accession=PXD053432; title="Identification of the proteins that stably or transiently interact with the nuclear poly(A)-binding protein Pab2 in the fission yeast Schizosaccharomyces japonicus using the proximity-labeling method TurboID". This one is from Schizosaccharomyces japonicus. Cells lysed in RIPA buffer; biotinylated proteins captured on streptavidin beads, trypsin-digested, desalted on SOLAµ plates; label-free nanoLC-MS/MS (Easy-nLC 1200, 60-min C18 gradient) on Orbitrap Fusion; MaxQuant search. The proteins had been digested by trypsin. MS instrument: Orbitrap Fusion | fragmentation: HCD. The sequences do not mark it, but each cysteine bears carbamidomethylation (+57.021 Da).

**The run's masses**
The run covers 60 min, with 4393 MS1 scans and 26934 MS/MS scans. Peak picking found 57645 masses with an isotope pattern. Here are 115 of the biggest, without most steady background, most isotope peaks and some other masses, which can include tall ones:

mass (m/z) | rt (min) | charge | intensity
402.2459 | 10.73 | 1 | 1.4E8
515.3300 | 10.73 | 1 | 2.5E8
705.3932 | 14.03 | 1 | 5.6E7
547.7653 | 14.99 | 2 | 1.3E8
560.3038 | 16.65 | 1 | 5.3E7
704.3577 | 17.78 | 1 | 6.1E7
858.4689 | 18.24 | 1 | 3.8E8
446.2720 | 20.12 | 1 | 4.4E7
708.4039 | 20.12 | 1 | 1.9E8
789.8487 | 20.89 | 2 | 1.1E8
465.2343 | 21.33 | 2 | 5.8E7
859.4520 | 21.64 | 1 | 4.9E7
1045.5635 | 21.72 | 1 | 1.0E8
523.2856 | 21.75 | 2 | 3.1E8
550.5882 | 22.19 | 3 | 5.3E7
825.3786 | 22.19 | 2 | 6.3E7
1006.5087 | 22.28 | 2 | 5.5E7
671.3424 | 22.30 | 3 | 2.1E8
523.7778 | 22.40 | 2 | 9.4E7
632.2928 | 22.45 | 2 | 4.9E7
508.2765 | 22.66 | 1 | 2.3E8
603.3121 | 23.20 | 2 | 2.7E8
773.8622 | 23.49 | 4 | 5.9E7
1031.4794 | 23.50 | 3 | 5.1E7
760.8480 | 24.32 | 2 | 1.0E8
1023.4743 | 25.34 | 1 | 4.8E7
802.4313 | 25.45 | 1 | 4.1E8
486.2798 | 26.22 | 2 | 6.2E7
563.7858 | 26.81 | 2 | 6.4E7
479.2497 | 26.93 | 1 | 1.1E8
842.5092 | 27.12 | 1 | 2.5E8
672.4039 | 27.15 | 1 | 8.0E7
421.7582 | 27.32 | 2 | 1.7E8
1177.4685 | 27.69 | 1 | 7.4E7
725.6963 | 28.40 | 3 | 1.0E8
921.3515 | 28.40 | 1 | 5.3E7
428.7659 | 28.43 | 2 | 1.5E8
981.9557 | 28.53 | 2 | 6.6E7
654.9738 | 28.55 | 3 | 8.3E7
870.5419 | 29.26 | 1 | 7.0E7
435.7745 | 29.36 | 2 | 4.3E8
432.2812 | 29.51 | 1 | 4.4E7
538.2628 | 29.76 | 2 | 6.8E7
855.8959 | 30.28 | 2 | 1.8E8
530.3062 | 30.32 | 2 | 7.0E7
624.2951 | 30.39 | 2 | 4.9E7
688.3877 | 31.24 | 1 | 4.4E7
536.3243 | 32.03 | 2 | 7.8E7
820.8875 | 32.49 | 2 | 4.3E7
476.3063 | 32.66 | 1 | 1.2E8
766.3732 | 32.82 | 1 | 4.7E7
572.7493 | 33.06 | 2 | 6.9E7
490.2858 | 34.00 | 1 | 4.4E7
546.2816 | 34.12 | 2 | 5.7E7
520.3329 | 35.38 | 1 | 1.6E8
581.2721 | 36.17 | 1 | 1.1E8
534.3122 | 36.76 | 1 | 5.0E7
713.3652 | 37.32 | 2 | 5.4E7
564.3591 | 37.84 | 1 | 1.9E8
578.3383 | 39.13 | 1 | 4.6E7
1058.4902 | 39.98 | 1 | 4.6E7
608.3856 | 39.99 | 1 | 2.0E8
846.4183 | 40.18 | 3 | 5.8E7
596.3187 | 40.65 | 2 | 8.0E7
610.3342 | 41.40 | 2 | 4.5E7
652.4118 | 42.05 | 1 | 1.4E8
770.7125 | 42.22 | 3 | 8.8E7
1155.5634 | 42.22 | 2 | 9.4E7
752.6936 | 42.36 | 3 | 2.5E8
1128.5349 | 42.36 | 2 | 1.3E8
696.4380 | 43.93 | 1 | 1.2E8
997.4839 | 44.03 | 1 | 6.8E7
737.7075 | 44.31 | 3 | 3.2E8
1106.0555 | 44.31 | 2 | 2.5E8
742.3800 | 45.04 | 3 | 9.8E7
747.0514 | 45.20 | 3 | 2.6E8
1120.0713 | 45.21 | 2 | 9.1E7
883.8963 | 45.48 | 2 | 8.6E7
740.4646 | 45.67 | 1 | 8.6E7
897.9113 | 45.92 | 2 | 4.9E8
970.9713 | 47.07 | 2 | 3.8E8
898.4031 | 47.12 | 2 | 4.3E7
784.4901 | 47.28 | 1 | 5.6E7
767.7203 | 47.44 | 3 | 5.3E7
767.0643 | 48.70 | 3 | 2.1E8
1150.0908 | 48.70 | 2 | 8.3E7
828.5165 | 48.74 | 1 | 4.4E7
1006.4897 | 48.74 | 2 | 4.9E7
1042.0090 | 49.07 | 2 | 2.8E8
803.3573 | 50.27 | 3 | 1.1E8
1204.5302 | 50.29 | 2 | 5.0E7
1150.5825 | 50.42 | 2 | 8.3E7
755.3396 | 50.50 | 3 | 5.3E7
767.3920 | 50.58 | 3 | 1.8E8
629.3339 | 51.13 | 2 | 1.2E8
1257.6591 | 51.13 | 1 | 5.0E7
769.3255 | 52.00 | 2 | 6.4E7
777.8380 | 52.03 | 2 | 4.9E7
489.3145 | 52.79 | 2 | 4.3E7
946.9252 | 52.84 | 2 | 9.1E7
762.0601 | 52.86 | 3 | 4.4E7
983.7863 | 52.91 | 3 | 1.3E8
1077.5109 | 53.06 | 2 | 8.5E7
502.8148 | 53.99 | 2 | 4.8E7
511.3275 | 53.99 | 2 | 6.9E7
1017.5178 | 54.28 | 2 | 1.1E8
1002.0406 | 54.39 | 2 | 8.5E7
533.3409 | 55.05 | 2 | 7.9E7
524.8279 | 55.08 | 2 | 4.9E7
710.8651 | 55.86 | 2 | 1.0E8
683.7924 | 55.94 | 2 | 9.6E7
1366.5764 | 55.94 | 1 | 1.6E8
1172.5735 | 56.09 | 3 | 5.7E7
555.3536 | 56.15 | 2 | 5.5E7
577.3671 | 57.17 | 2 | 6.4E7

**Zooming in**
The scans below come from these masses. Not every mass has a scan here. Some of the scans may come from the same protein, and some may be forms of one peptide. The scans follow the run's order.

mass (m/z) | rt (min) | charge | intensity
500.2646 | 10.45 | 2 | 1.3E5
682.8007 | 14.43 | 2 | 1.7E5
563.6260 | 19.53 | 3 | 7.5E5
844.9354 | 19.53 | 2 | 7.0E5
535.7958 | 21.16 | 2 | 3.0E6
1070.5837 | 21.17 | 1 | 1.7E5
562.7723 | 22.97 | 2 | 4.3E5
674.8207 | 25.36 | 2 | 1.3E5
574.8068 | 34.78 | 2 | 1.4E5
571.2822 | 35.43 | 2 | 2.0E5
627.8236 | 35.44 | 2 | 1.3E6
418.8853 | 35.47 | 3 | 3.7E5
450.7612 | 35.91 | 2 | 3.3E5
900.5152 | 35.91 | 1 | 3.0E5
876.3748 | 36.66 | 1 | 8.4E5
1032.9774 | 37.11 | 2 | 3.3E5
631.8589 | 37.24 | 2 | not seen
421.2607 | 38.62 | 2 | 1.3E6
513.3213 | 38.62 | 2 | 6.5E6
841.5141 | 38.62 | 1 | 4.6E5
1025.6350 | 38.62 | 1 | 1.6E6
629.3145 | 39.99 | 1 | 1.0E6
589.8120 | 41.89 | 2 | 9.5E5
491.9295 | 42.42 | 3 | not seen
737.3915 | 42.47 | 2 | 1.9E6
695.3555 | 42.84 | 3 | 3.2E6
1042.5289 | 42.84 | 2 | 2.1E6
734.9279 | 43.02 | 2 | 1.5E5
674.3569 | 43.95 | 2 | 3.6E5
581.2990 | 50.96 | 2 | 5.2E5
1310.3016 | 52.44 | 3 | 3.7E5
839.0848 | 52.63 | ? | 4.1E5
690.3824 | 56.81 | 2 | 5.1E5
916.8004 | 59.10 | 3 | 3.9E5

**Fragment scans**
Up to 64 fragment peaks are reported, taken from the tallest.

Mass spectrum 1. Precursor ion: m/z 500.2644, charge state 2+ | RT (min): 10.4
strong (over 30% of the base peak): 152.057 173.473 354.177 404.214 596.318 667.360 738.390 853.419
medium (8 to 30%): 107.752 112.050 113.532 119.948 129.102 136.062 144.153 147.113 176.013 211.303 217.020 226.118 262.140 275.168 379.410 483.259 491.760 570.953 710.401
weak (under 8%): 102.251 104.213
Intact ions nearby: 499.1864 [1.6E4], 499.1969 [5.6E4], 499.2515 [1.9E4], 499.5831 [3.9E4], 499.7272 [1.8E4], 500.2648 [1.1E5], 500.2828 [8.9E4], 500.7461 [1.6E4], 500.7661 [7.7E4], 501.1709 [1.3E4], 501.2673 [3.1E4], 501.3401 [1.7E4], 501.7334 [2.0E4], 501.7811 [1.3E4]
Possible identities:
- RGPVADAADK	probable, 85%
Protein: Aconitate hydratase, mitochondrial (aco2, B6JYG8)
Assigned peaks:
mz,ion
129.102,y1-H2O
147.113,y1
262.140,y2
404.214,y4
491.760,precursor-NH3++
596.318,b6
667.360,b7
710.401,a8
738.390,b8
853.419,b9

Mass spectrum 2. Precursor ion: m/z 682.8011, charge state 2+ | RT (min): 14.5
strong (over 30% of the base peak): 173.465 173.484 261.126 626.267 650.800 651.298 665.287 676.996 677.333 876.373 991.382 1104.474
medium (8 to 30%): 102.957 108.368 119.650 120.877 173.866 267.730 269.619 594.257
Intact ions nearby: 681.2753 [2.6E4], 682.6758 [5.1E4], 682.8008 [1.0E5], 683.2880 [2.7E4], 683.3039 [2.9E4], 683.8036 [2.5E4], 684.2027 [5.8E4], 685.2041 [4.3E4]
Possible identities:
- IM(ox)IDCSHGNSSK	probable, 85%
Protein: Phospho-2-dehydro-3-deoxyheptonate aldolase (aro3, B6JV24)
Assigned peaks:
mz,ion
261.126,b2
594.257,y11-CH4SO++
626.267,y11++
650.800,precursor-CH4SO++
651.298,precursor-CH4SO++ M+1
876.373,y8
991.382,y9
1104.474,y10

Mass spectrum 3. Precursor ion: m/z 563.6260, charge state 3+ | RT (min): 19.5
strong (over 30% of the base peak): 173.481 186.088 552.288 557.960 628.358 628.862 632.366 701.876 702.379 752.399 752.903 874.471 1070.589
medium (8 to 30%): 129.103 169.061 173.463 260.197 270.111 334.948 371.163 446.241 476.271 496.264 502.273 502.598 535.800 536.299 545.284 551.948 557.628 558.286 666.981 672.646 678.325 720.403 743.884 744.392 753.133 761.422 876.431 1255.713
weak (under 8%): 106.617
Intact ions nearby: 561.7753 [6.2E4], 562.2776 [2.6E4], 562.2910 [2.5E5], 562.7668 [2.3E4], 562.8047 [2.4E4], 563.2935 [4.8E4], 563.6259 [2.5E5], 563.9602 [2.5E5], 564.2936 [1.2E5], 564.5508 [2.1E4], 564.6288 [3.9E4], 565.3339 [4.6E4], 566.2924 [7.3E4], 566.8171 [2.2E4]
Possible identities:
- GQTM(ox)GKPVNQGVSELK	secure, 99%
Protein: Ribosomal protein L15 (rpl15a, B6K5E4)
Assigned peaks:
mz,ion
129.103,y1-H2O
169.061,b2-NH3
186.088,b2
260.197,y2
270.111,b3-NH3
476.271,y4
535.800,y10++
536.299,y10++ M+1
557.628,precursor-H2O+++
557.960,precursor-NH3+++
628.358,y12++
628.862,y12++ M+1
632.366,y6
701.876,y13++
702.379,y13++ M+1
720.403,y14-CH4SO++
743.884,y14-NH3++
744.392,y14-NH3++ M+1
752.399,y14++
752.903,y14++ M+1
874.471,y8
1070.589,y10
1255.713,y12

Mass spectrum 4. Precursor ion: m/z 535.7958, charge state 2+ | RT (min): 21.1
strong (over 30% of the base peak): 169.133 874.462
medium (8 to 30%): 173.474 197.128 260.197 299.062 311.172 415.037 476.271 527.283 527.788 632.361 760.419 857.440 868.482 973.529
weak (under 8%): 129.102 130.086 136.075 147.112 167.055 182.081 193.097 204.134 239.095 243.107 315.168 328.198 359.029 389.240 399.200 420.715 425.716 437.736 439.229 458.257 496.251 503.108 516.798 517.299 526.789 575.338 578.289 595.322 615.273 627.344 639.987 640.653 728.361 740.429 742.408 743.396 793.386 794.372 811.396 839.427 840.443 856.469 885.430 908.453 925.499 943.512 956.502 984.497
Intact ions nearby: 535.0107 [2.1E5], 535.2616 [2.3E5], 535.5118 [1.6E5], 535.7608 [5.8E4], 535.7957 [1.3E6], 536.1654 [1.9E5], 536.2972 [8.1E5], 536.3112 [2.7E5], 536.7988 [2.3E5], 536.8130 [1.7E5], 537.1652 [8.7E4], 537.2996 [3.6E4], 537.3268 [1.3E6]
Relative to scan 3, the neutral mass is about 618.28 Da lighter. Shared peaks include scan 3's y2, y4, y6 and y8.
Possible identities:
- PVNQGVSELK	secure, 99%
Protein: Ribosomal protein L15 (rpl15a, B6K5E4)
Assigned peaks:
mz,ion
129.102,y1-H2O
130.086,y1-NH3
147.112,y1
169.133,a2
197.128,b2
243.107,NQ internal
260.197,y2
311.172,b3
389.240,y3
399.200,VNQG internal
437.736,y8++
439.229,b4
458.257,y4-H2O
476.271,y4
496.251,b5
526.789,precursor-H2O++
527.283,precursor-NH3++
575.338,y5
578.289,b6-NH3
595.322,b6
632.361,y6
742.408,y7-H2O
743.396,y7-NH3
760.419,y7
793.386,b8-H2O
794.372,b8-NH3
811.396,b8
857.440,y8-NH3
874.462,y8
956.502,y9-NH3
973.529,y9

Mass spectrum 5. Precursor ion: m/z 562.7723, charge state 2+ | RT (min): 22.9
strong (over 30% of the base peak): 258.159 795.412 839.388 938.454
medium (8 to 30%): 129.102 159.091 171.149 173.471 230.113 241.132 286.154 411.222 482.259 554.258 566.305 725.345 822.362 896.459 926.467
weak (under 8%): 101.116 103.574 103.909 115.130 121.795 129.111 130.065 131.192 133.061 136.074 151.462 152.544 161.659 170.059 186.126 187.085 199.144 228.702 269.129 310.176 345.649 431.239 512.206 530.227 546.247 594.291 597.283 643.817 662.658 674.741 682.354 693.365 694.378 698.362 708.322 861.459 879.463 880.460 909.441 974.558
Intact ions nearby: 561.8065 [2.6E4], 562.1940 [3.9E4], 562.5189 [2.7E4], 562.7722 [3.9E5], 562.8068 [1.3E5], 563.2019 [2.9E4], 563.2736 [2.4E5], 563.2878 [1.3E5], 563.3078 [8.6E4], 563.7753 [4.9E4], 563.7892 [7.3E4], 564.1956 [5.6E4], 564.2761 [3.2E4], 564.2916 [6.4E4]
Possible identities:
- WVNQDATYK	secure, 99%
Protein: Ribosomal protein L15 (rpl15a, B6K5E4)
Assigned peaks:
mz,ion
129.102,y1-H2O
136.074,imm. Y
159.091,imm. W
258.159,a2
286.154,b2
310.176,y2
411.222,y3
482.259,y4
554.258,precursor-NH3++
597.283,y5
708.322,y6-NH3
725.345,y6
822.362,y7-NH3
839.388,y7
938.454,y8

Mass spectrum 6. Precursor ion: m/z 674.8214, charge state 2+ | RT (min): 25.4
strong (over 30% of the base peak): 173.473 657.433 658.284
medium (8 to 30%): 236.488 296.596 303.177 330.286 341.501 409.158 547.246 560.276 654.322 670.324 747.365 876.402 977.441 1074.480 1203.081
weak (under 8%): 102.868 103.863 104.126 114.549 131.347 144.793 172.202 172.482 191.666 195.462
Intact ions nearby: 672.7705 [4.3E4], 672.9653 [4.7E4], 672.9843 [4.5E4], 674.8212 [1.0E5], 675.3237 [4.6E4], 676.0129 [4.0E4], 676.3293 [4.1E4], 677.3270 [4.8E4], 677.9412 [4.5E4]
Possible identities:
- GSINTESIEDQR	probable, 90%
Protein: Phospho-2-dehydro-3-deoxyheptonate aldolase (aro3, B6JV24)
Assigned peaks:
mz,ion
303.177,y2
547.246,y4
747.365,y6
876.402,y7
977.441,y8

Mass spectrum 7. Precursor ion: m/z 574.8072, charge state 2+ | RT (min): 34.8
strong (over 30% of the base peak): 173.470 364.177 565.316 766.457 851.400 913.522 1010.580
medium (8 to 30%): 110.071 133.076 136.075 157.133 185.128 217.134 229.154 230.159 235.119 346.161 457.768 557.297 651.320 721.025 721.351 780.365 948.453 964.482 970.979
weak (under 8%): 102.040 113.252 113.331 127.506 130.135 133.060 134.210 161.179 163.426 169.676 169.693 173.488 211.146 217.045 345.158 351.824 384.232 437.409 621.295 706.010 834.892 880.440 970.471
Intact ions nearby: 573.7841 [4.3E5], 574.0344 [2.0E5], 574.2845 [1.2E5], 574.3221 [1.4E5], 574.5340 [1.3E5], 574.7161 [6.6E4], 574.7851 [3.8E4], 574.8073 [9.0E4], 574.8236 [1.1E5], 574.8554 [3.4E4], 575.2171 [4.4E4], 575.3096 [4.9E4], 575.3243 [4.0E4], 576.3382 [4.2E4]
Possible identities:
- ALLAENTFNR	probable, 90%
Protein: Flavin dependent monooxygenase (fmo1, B6K799)
Assigned peaks:
mz,ion
157.133,a2
185.128,b2
651.320,y5
780.365,y6
851.400,y7
964.482,y8

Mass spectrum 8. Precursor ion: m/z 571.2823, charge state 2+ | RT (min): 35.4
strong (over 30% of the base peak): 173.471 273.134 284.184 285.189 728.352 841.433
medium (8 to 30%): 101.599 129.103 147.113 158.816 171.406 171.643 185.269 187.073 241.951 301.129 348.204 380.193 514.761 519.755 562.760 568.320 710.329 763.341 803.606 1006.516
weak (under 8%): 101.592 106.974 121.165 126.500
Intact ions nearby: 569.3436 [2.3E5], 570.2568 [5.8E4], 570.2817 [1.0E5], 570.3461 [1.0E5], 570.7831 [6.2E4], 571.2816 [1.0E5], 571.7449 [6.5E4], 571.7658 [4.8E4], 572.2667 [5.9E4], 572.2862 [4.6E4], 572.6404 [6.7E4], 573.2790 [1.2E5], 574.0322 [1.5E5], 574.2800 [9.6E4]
Possible identities:
- NWICNAVHK	secure, 99%
Protein: Ribosomal protein L15 (rpl15a, B6K5E4)
Assigned peaks:
mz,ion
129.103,y1-H2O
147.113,y1
273.134,a2
301.129,b2
568.320,y5
728.352,y6
841.433,y7

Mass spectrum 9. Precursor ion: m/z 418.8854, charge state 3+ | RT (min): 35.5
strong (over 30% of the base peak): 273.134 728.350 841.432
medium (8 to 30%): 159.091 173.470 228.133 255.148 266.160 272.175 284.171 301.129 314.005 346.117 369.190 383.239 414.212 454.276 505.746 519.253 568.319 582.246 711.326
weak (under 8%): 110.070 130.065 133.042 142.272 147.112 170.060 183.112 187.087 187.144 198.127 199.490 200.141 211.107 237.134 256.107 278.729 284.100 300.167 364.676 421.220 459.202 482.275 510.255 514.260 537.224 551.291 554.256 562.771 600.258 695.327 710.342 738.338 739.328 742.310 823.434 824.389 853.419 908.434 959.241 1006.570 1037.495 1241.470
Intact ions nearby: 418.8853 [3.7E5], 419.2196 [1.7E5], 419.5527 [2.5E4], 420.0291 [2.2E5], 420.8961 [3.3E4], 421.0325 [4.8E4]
Against scan 8, this peptide measures about 113.08 Da heavier. The peaks in common include scan 8's y1, y5, y6 and y7. Moved by the same mass: scan 8's b2 to 414.212 (b3 here).
Possible identities:
- INWICNAVHK	secure, 99%
Protein: Ribosomal protein L15 (rpl15a, B6K5E4)
Assigned peaks:
mz,ion
110.070,imm. H
133.042,imm. C(cam)
147.112,y1
159.091,imm. W
200.141,a2
211.107,b2-NH3
228.133,b2
237.134,VH internal
266.160,y2-H2O
272.175,WI-CO internal
273.134,NW-CO internal
284.171,y2
300.167,WI internal
301.129,NW internal
346.117,CNA internal
364.676,y6++
383.239,y3
414.212,b3
421.220,y7++
454.276,y4
459.202,ICNA internal
505.746,y8-NH3++
514.260,y8++
551.291,y5-NH3
562.771,y9-NH3++
568.319,y5
711.326,y6-NH3
728.350,y6
841.432,y7

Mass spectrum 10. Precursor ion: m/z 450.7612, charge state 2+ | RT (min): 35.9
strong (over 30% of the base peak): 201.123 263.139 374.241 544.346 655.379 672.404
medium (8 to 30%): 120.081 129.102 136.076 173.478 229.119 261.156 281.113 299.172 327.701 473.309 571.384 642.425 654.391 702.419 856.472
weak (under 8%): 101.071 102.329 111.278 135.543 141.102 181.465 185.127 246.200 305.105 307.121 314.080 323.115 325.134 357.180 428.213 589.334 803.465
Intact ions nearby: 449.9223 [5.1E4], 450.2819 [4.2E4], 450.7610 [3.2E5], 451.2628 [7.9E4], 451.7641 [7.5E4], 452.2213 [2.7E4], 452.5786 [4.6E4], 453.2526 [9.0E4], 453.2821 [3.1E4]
Possible identities:
- DIQAVLGGK	secure, 99%
Protein: Phospho-2-dehydro-3-deoxyheptonate aldolase (aro3, B6JV24)
Assigned peaks:
mz,ion
101.071,imm. Q
129.102,y1-H2O
201.123,a2
229.119,b2
261.156,y3
299.172,QAV internal
357.180,b3
374.241,y4
428.213,b4
473.309,y5
544.346,y6
655.379,y7-NH3
672.404,y7

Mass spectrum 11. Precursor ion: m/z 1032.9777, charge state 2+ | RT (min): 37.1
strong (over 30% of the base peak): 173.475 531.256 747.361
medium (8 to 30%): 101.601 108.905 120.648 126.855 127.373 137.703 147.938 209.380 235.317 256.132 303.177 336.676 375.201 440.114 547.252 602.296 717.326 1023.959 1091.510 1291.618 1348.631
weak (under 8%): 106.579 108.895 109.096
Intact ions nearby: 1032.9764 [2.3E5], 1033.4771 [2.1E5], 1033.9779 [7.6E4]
Against scan 6, this peptide measures about 716.31 Da heavier. The peaks in common include scan 6's y2, y4 and y6.
Possible identities:
- SPAFQAN(deam)GSINTESIEDQR	probable, 90%
Protein: Phospho-2-dehydro-3-deoxyheptonate aldolase (aro3, B6JV24)
Assigned peaks:
mz,ion
256.132,b3
303.177,y2
531.256,b5
547.252,y4
602.296,b6
717.326,b7
747.361,y6
1023.959,precursor-H2O++
1091.510,y9
1291.618,y11
1348.631,y12

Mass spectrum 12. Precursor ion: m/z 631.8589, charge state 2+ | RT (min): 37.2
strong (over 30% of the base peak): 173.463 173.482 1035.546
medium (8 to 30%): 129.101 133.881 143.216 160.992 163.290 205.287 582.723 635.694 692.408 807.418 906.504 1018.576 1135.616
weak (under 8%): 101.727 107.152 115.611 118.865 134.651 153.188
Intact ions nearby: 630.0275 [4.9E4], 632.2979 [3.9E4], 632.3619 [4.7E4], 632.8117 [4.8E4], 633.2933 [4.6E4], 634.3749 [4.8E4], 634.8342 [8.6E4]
Possible identities:
- KVEVDYLLQR	probable, 90%
Protein: Chorismate mutase (aro7, B6JVV2)
Assigned peaks:
mz,ion
692.408,y5
906.504,y7
1035.546,y8

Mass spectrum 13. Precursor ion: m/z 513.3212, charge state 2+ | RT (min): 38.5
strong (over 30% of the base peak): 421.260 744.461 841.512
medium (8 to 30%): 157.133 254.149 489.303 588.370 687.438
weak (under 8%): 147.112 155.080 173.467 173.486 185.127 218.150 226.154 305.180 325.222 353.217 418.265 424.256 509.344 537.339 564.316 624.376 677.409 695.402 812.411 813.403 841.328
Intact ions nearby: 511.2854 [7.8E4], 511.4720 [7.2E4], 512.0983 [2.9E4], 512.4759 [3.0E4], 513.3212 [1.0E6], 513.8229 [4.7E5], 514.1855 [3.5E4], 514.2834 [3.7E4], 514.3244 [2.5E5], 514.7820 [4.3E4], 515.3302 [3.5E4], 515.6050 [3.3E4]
Possible identities:
- ALPGVVALSAK	secure, 99%
Protein: Phosphoglycerate kinase (pgk1, B6K4U7)
Assigned peaks:
mz,ion
147.112,y1
155.080,PG internal
157.133,a2
185.127,b2
218.150,y2
254.149,PGV internal
305.180,y3
353.217,PGVV internal
418.265,y4
421.260,y9++
424.256,PGVVA internal
489.303,y5
509.344,a6
537.339,b6
588.370,y6
687.438,y7
744.461,y8
841.512,y9

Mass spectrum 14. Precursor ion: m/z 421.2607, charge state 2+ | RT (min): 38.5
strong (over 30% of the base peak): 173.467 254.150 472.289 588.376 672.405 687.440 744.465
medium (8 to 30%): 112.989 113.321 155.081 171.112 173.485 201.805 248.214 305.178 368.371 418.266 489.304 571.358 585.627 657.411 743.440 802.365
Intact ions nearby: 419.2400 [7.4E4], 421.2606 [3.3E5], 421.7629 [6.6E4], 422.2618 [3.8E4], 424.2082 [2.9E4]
Compared with scan 13, this peptide measures about 184.12 Da lighter. The two peak together, so the shorter may have broken off the longer in the ion source. The peaks in common include scan 13's y3, y4, y5, y6, y7 and y8.
Possible identities:
- PGVVALSAK	secure, 99%
Protein: Phosphoglycerate kinase (pgk1, B6K4U7)
Assigned peaks:
mz,ion
155.081,b2
254.150,b3
305.178,y3
418.266,y4
489.304,y5
588.376,y6
687.440,y7
744.465,y8

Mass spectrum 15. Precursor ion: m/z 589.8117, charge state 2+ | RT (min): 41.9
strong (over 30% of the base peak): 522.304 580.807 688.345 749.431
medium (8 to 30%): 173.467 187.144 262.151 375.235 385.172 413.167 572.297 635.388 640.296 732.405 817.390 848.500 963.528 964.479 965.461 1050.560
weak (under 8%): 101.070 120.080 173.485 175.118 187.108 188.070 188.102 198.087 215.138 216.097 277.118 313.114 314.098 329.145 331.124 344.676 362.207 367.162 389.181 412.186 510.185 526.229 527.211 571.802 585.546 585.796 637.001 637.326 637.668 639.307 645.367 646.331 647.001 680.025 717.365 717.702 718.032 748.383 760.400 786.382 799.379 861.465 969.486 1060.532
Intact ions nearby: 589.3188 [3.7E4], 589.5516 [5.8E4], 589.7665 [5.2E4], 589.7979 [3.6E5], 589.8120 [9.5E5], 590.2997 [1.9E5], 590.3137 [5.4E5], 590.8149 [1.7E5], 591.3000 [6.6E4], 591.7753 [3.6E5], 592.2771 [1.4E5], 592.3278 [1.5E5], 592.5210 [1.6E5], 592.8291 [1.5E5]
Possible identities:
- QSDVNLFLSR	secure, 99%
Protein: Ribosomal protein L15 (rpl15a, B6K5E4)
Assigned peaks:
mz,ion
101.070,a1
120.080,imm. F
175.118,y1
188.102,a2
198.087,b2-H2O
216.097,b2
262.151,y2
313.114,b3-H2O
314.098,b3-NH3
329.145,DVN internal
331.124,b3
375.235,y3
412.186,b4-H2O
413.167,b4-NH3
522.304,y4
526.229,b5-H2O
527.211,b5-NH3
580.807,precursor-H2O++
635.388,y5
639.307,b6-H2O
640.296,b6-NH3
732.405,y6-NH3
749.431,y6
786.382,b7-H2O
848.500,y7
963.528,y8
1050.560,y9

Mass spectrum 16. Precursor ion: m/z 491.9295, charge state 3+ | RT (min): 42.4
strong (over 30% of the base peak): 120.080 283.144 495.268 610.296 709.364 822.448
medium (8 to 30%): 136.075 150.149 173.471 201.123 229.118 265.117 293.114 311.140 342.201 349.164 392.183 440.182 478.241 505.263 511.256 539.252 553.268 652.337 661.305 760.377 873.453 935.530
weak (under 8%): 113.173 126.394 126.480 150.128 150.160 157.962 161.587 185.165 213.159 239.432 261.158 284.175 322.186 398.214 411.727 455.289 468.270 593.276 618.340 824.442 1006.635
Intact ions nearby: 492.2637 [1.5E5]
Possible identities:
- FYEVILVDPNHK	secure, 99%
Protein: Ribosomal protein L15 (rpl15a, B6K5E4)
Assigned peaks:
mz,ion
120.080,imm. F
136.075,imm. Y
185.165,VI-CO internal
201.123,EV-CO internal
213.159,VI internal
229.118,EV internal
265.117,YE-CO internal
283.144,a2
284.175,y2
293.114,YE internal
311.140,b2
342.201,EVI internal
349.164,PNH internal
392.183,YEV internal
398.214,y3
411.727,y7++
440.182,b3
455.289,EVIL internal
468.270,y8++
478.241,y4-NH3
495.268,y4
505.263,YEVI internal
511.256,a4
539.252,b4
610.296,y5
652.337,b5
709.364,y6
822.448,y7
935.530,y8

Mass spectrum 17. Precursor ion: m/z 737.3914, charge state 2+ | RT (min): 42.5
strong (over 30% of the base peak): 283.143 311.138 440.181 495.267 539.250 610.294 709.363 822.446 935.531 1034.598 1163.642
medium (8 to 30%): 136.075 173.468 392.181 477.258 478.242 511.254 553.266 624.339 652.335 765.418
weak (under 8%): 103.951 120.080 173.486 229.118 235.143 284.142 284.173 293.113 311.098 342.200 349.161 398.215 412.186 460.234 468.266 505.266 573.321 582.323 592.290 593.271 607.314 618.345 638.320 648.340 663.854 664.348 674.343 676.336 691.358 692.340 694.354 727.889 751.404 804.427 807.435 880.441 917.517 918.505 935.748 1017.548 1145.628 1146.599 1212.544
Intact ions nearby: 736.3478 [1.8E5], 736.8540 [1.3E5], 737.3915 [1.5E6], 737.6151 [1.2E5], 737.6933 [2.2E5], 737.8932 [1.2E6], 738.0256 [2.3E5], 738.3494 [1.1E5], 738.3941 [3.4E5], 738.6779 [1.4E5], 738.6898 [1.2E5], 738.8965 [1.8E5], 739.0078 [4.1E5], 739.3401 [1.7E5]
The same neutral mass as scan 16, at another charge and at about the same time. Shared peaks include scan 16's y2, y3, y4, y5, y6, y7, y8 and y8++.
Possible identities:
- FYEVILVDPNHK	secure, 99%
Protein: Ribosomal protein L15 (rpl15a, B6K5E4)
Assigned peaks:
mz,ion
120.080,imm. F
136.075,imm. Y
229.118,EV internal
283.143,a2
284.173,y2
293.113,YE internal
311.138,b2
342.200,EVI internal
349.161,PNH internal
392.181,YEV internal
398.215,y3
412.186,a3
440.181,b3
468.266,y8++
477.258,y4-H2O
478.242,y4-NH3
495.267,y4
505.266,YEVI internal
511.254,a4
539.250,b4
573.321,y10-H2O++
582.323,y10++
593.271,y5-NH3
610.294,y5
624.339,a5
652.335,b5
663.854,y11++
691.358,y6-H2O
692.340,y6-NH3
709.363,y6
765.418,b6
822.446,y7
917.517,y8-H2O
918.505,y8-NH3
935.531,y8
1034.598,y9
1145.628,y10-H2O
1163.642,y10

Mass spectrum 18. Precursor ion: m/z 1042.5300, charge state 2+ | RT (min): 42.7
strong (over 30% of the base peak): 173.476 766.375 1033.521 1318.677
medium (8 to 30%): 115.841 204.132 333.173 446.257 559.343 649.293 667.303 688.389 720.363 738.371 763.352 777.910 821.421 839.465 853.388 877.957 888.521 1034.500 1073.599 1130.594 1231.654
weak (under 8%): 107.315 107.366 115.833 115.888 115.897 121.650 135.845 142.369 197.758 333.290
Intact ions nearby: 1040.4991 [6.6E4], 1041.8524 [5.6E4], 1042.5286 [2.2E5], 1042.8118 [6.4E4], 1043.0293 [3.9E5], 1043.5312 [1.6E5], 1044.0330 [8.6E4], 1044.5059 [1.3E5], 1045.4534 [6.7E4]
Possible identities:
- EAELSHVSTGGGASLELLEGK	secure, 99%
Protein: Phosphoglycerate kinase (pgk1, B6K4U7)
Assigned peaks:
mz,ion
204.132,y2
333.173,y3
446.257,y4
559.343,y5
649.293,b6-H2O
667.303,b6
688.389,y6
738.371,a7
763.352,b16++
766.375,b7
777.910,y16++
821.421,y17++
877.957,y18++
888.521,y8
1033.521,precursor-H2O++
1073.599,y11
1130.594,y12
1231.654,y13
1318.677,y14

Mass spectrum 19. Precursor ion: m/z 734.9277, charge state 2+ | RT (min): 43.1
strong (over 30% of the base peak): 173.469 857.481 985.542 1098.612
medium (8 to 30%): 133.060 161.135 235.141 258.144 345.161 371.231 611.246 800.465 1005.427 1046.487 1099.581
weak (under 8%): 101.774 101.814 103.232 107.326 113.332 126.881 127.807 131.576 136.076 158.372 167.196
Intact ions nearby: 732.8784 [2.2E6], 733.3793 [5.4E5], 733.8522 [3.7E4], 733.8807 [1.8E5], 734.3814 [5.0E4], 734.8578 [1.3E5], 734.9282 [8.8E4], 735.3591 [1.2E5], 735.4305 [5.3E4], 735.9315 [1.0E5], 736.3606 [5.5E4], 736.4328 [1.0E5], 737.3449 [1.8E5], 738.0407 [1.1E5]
Possible identities:
- SVAIIGAGPSGLVTAR	probable, 90%
Protein: Flavin dependent monooxygenase (fmo1, B6K799)
Assigned peaks:
mz,ion
258.144,b3
371.231,b4
800.465,y8
857.481,y9
985.542,y11
1098.612,y12

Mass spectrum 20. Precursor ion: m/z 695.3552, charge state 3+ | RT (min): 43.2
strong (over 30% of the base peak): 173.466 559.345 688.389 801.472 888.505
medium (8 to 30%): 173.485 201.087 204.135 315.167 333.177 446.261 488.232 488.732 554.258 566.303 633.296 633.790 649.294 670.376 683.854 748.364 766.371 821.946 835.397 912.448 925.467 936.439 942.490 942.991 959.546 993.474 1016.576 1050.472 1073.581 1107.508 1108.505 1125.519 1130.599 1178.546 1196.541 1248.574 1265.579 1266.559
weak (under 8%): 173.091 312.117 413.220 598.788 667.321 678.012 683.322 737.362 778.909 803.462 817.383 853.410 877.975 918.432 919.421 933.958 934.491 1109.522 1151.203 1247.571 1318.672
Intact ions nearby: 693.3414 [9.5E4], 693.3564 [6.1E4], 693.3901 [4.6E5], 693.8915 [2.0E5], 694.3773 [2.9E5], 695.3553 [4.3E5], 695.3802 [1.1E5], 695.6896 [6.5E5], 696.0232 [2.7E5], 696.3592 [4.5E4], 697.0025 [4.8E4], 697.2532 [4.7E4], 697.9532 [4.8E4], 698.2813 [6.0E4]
Same neutral mass as scan 18, in a different charge state. Shared peaks include scan 18's y4, y5, y6, y8, y11, y12, y14 and y18++.
Possible identities:
- EAELSHVSTGGGASLELLEGK	secure, 99%
Protein: Phosphoglycerate kinase (pgk1, B6K4U7)
Assigned peaks:
mz,ion
173.091,a2
201.087,b2
204.135,y2
312.117,b3-H2O
315.167,y3-H2O
333.177,y3
446.261,y4
554.258,b12-H2O++
559.345,y5
598.788,b13++
633.296,b14-H2O++
649.294,b6-H2O
670.376,y6-H2O
688.389,y6
748.364,b7-H2O
766.371,b7
801.472,y7
835.397,b8-H2O
853.410,b8
877.975,y18++
888.505,y8
933.958,y19-NH3++
936.439,b9-H2O
942.490,y19++
942.991,y19++ M+1
959.546,y9
993.474,b10-H2O
1016.576,y10
1050.472,b11-H2O
1073.581,y11
1107.508,b12-H2O
1108.505,b12-H2O M+1
1125.519,b12
1130.599,y12
1178.546,b13-H2O
1196.541,b13
1265.579,b14-H2O
1318.672,y14

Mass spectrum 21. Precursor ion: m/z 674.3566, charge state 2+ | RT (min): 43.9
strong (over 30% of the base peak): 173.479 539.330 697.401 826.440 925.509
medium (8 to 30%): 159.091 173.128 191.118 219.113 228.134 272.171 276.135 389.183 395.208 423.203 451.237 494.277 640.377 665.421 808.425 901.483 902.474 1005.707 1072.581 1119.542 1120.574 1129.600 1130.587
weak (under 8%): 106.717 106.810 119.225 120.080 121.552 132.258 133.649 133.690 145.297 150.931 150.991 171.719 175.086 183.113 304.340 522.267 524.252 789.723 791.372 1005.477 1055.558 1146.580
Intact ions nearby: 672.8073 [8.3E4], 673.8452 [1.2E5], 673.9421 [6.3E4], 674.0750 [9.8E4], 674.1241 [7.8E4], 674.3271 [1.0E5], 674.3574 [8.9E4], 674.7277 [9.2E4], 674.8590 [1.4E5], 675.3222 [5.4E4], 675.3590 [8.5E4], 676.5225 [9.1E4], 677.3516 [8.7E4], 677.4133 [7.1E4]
Possible identities:
- AFGFVEGTPAVPR	secure, 99%
Protein: N-acetyltransferase Ats1 (SJAG_03288, B6K3U7)
Assigned peaks:
mz,ion
120.080,imm. F
191.118,a2
219.113,b2
272.171,y2
276.135,b3
395.208,a4
423.203,b4
451.237,FGFV internal
494.277,a5
522.267,b5
539.330,y5
640.377,y6
697.401,y7
791.372,b8-H2O
808.425,y8-H2O
826.440,y8
925.509,y9
1055.558,y10-NH3
1072.581,y10
1129.600,y11

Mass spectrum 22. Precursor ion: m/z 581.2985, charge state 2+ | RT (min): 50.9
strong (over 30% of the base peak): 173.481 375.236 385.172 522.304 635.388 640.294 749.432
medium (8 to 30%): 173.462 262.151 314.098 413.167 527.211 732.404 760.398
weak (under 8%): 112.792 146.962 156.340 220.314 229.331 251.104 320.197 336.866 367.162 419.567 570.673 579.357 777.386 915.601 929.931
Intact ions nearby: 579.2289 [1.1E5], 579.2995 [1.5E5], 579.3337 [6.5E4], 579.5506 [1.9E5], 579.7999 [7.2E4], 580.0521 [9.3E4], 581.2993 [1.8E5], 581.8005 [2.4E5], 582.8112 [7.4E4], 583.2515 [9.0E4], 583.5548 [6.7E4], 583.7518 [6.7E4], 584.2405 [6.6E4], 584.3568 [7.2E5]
Against scan 15, the neutral mass is about 17.03 Da lighter. Recurring here: scan 15's y2, y3, y4, y5 and y6. Moved by the same mass: scan 15's b3 to 314.098.
Possible identities:
- (pyro)-QSDVNLFLSR	secure, 99%
Protein: Ribosomal protein L15 (rpl15a, B6K5E4)
Assigned peaks:
mz,ion
262.151,y2
314.098,b3
375.236,y3
385.172,a4
413.167,b4
522.304,y4
527.211,b5
635.388,y5
640.294,b6
732.404,y6-NH3
749.432,y6

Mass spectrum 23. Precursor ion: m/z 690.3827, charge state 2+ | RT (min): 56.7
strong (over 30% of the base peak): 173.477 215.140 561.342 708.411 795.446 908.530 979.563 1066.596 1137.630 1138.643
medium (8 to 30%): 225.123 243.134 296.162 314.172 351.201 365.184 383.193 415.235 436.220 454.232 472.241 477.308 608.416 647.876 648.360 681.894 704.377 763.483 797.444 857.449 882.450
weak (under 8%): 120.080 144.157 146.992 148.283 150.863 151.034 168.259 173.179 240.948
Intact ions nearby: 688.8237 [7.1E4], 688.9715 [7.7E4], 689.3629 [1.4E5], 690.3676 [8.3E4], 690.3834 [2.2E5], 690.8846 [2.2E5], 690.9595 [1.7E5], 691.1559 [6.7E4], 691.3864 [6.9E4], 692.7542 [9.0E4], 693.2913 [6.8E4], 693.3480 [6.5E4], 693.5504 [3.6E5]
Possible identities:
- ELASALSFPIGFK	secure, 99%
Protein: Phospho-2-dehydro-3-deoxyheptonate aldolase (aro3, B6JV24)
Assigned peaks:
mz,ion
120.080,imm. F
215.140,a2
225.123,b2-H2O
243.134,b2
296.162,b3-H2O
314.172,b3
351.201,y3
383.193,b4-H2O
415.235,FPIG internal
454.232,b5-H2O
472.241,b5
561.342,y5
708.411,y6
795.446,y7
908.530,y8
979.563,y9
1066.596,y10
1137.630,y11

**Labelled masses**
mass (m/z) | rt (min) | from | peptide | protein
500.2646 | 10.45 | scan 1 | RGPVADAADK | aco2
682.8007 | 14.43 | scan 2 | IM(ox)IDCSHGNSSK | aro3
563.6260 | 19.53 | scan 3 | GQTM(ox)GKPVNQGVSELK | rpl15a
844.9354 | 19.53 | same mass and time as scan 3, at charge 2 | GQTM(ox)GKPVNQGVSELK | rpl15a
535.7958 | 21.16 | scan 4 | PVNQGVSELK | rpl15a
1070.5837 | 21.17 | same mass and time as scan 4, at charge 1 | PVNQGVSELK | rpl15a
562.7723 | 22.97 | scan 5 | WVNQDATYK | rpl15a
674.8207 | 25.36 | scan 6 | GSINTESIEDQR | aro3
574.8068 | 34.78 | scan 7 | ALLAENTFNR | fmo1
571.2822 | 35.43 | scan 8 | NWICNAVHK | rpl15a
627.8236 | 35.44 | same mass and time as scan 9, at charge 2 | INWICNAVHK | rpl15a
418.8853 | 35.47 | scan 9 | INWICNAVHK | rpl15a
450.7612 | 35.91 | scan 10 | DIQAVLGGK | aro3
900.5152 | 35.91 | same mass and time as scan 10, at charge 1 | DIQAVLGGK | aro3
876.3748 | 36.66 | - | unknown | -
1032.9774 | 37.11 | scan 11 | SPAFQAN(deam)GSINTESIEDQR | aro3
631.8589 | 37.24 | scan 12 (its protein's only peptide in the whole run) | KVEVDYLLQR | aro7 (rests on one peptide)
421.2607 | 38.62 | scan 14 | PGVVALSAK | pgk1
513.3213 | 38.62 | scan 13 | ALPGVVALSAK | pgk1
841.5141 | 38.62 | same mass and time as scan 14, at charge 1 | PGVVALSAK | pgk1
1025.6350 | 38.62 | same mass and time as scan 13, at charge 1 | ALPGVVALSAK | pgk1
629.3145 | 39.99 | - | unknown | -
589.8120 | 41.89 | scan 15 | QSDVNLFLSR | rpl15a
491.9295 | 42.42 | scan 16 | FYEVILVDPNHK | rpl15a
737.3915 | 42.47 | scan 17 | FYEVILVDPNHK | rpl15a
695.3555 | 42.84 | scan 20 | EAELSHVSTGGGASLELLEGK | pgk1
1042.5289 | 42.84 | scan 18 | EAELSHVSTGGGASLELLEGK | pgk1
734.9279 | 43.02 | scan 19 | SVAIIGAGPSGLVTAR | fmo1
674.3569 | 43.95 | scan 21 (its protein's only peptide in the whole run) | AFGFVEGTPAVPR | N-acetyltransferase Ats1 (B6K3U7) (rests on one peptide)
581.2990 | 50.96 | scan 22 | (pyro)-QSDVNLFLSR | rpl15a
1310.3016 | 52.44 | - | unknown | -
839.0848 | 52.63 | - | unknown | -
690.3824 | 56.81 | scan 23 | ELASALSFPIGFK | aro3
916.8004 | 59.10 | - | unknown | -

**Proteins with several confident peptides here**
- Scans 2, 6, 10, 11 and 23: 5 peptides of Phospho-2-dehydro-3-deoxyheptonate aldolase (aro3, B6JV24). These scans cover residues 2-20, 53-61, 185-197 and 274-285 of its 369 residues.
- Scans 3, 4, 5, 8, 9, 15, 16, 17 and 22: 7 peptides of Ribosomal protein L15 (rpl15a, B6K5E4). These scans cover residues 15-24, 78-93, 120-140 and 148-157 of its 201 residues.
- Scans 7 and 19: 2 peptides of Flavin dependent monooxygenase (fmo1, B6K799). These scans cover residues 8-33 of its 447 residues.
- Scans 13, 14, 18 and 20: 3 peptides of Phosphoglycerate kinase (pgk1, B6K4U7). These scans cover residues 383-414 of its 415 residues.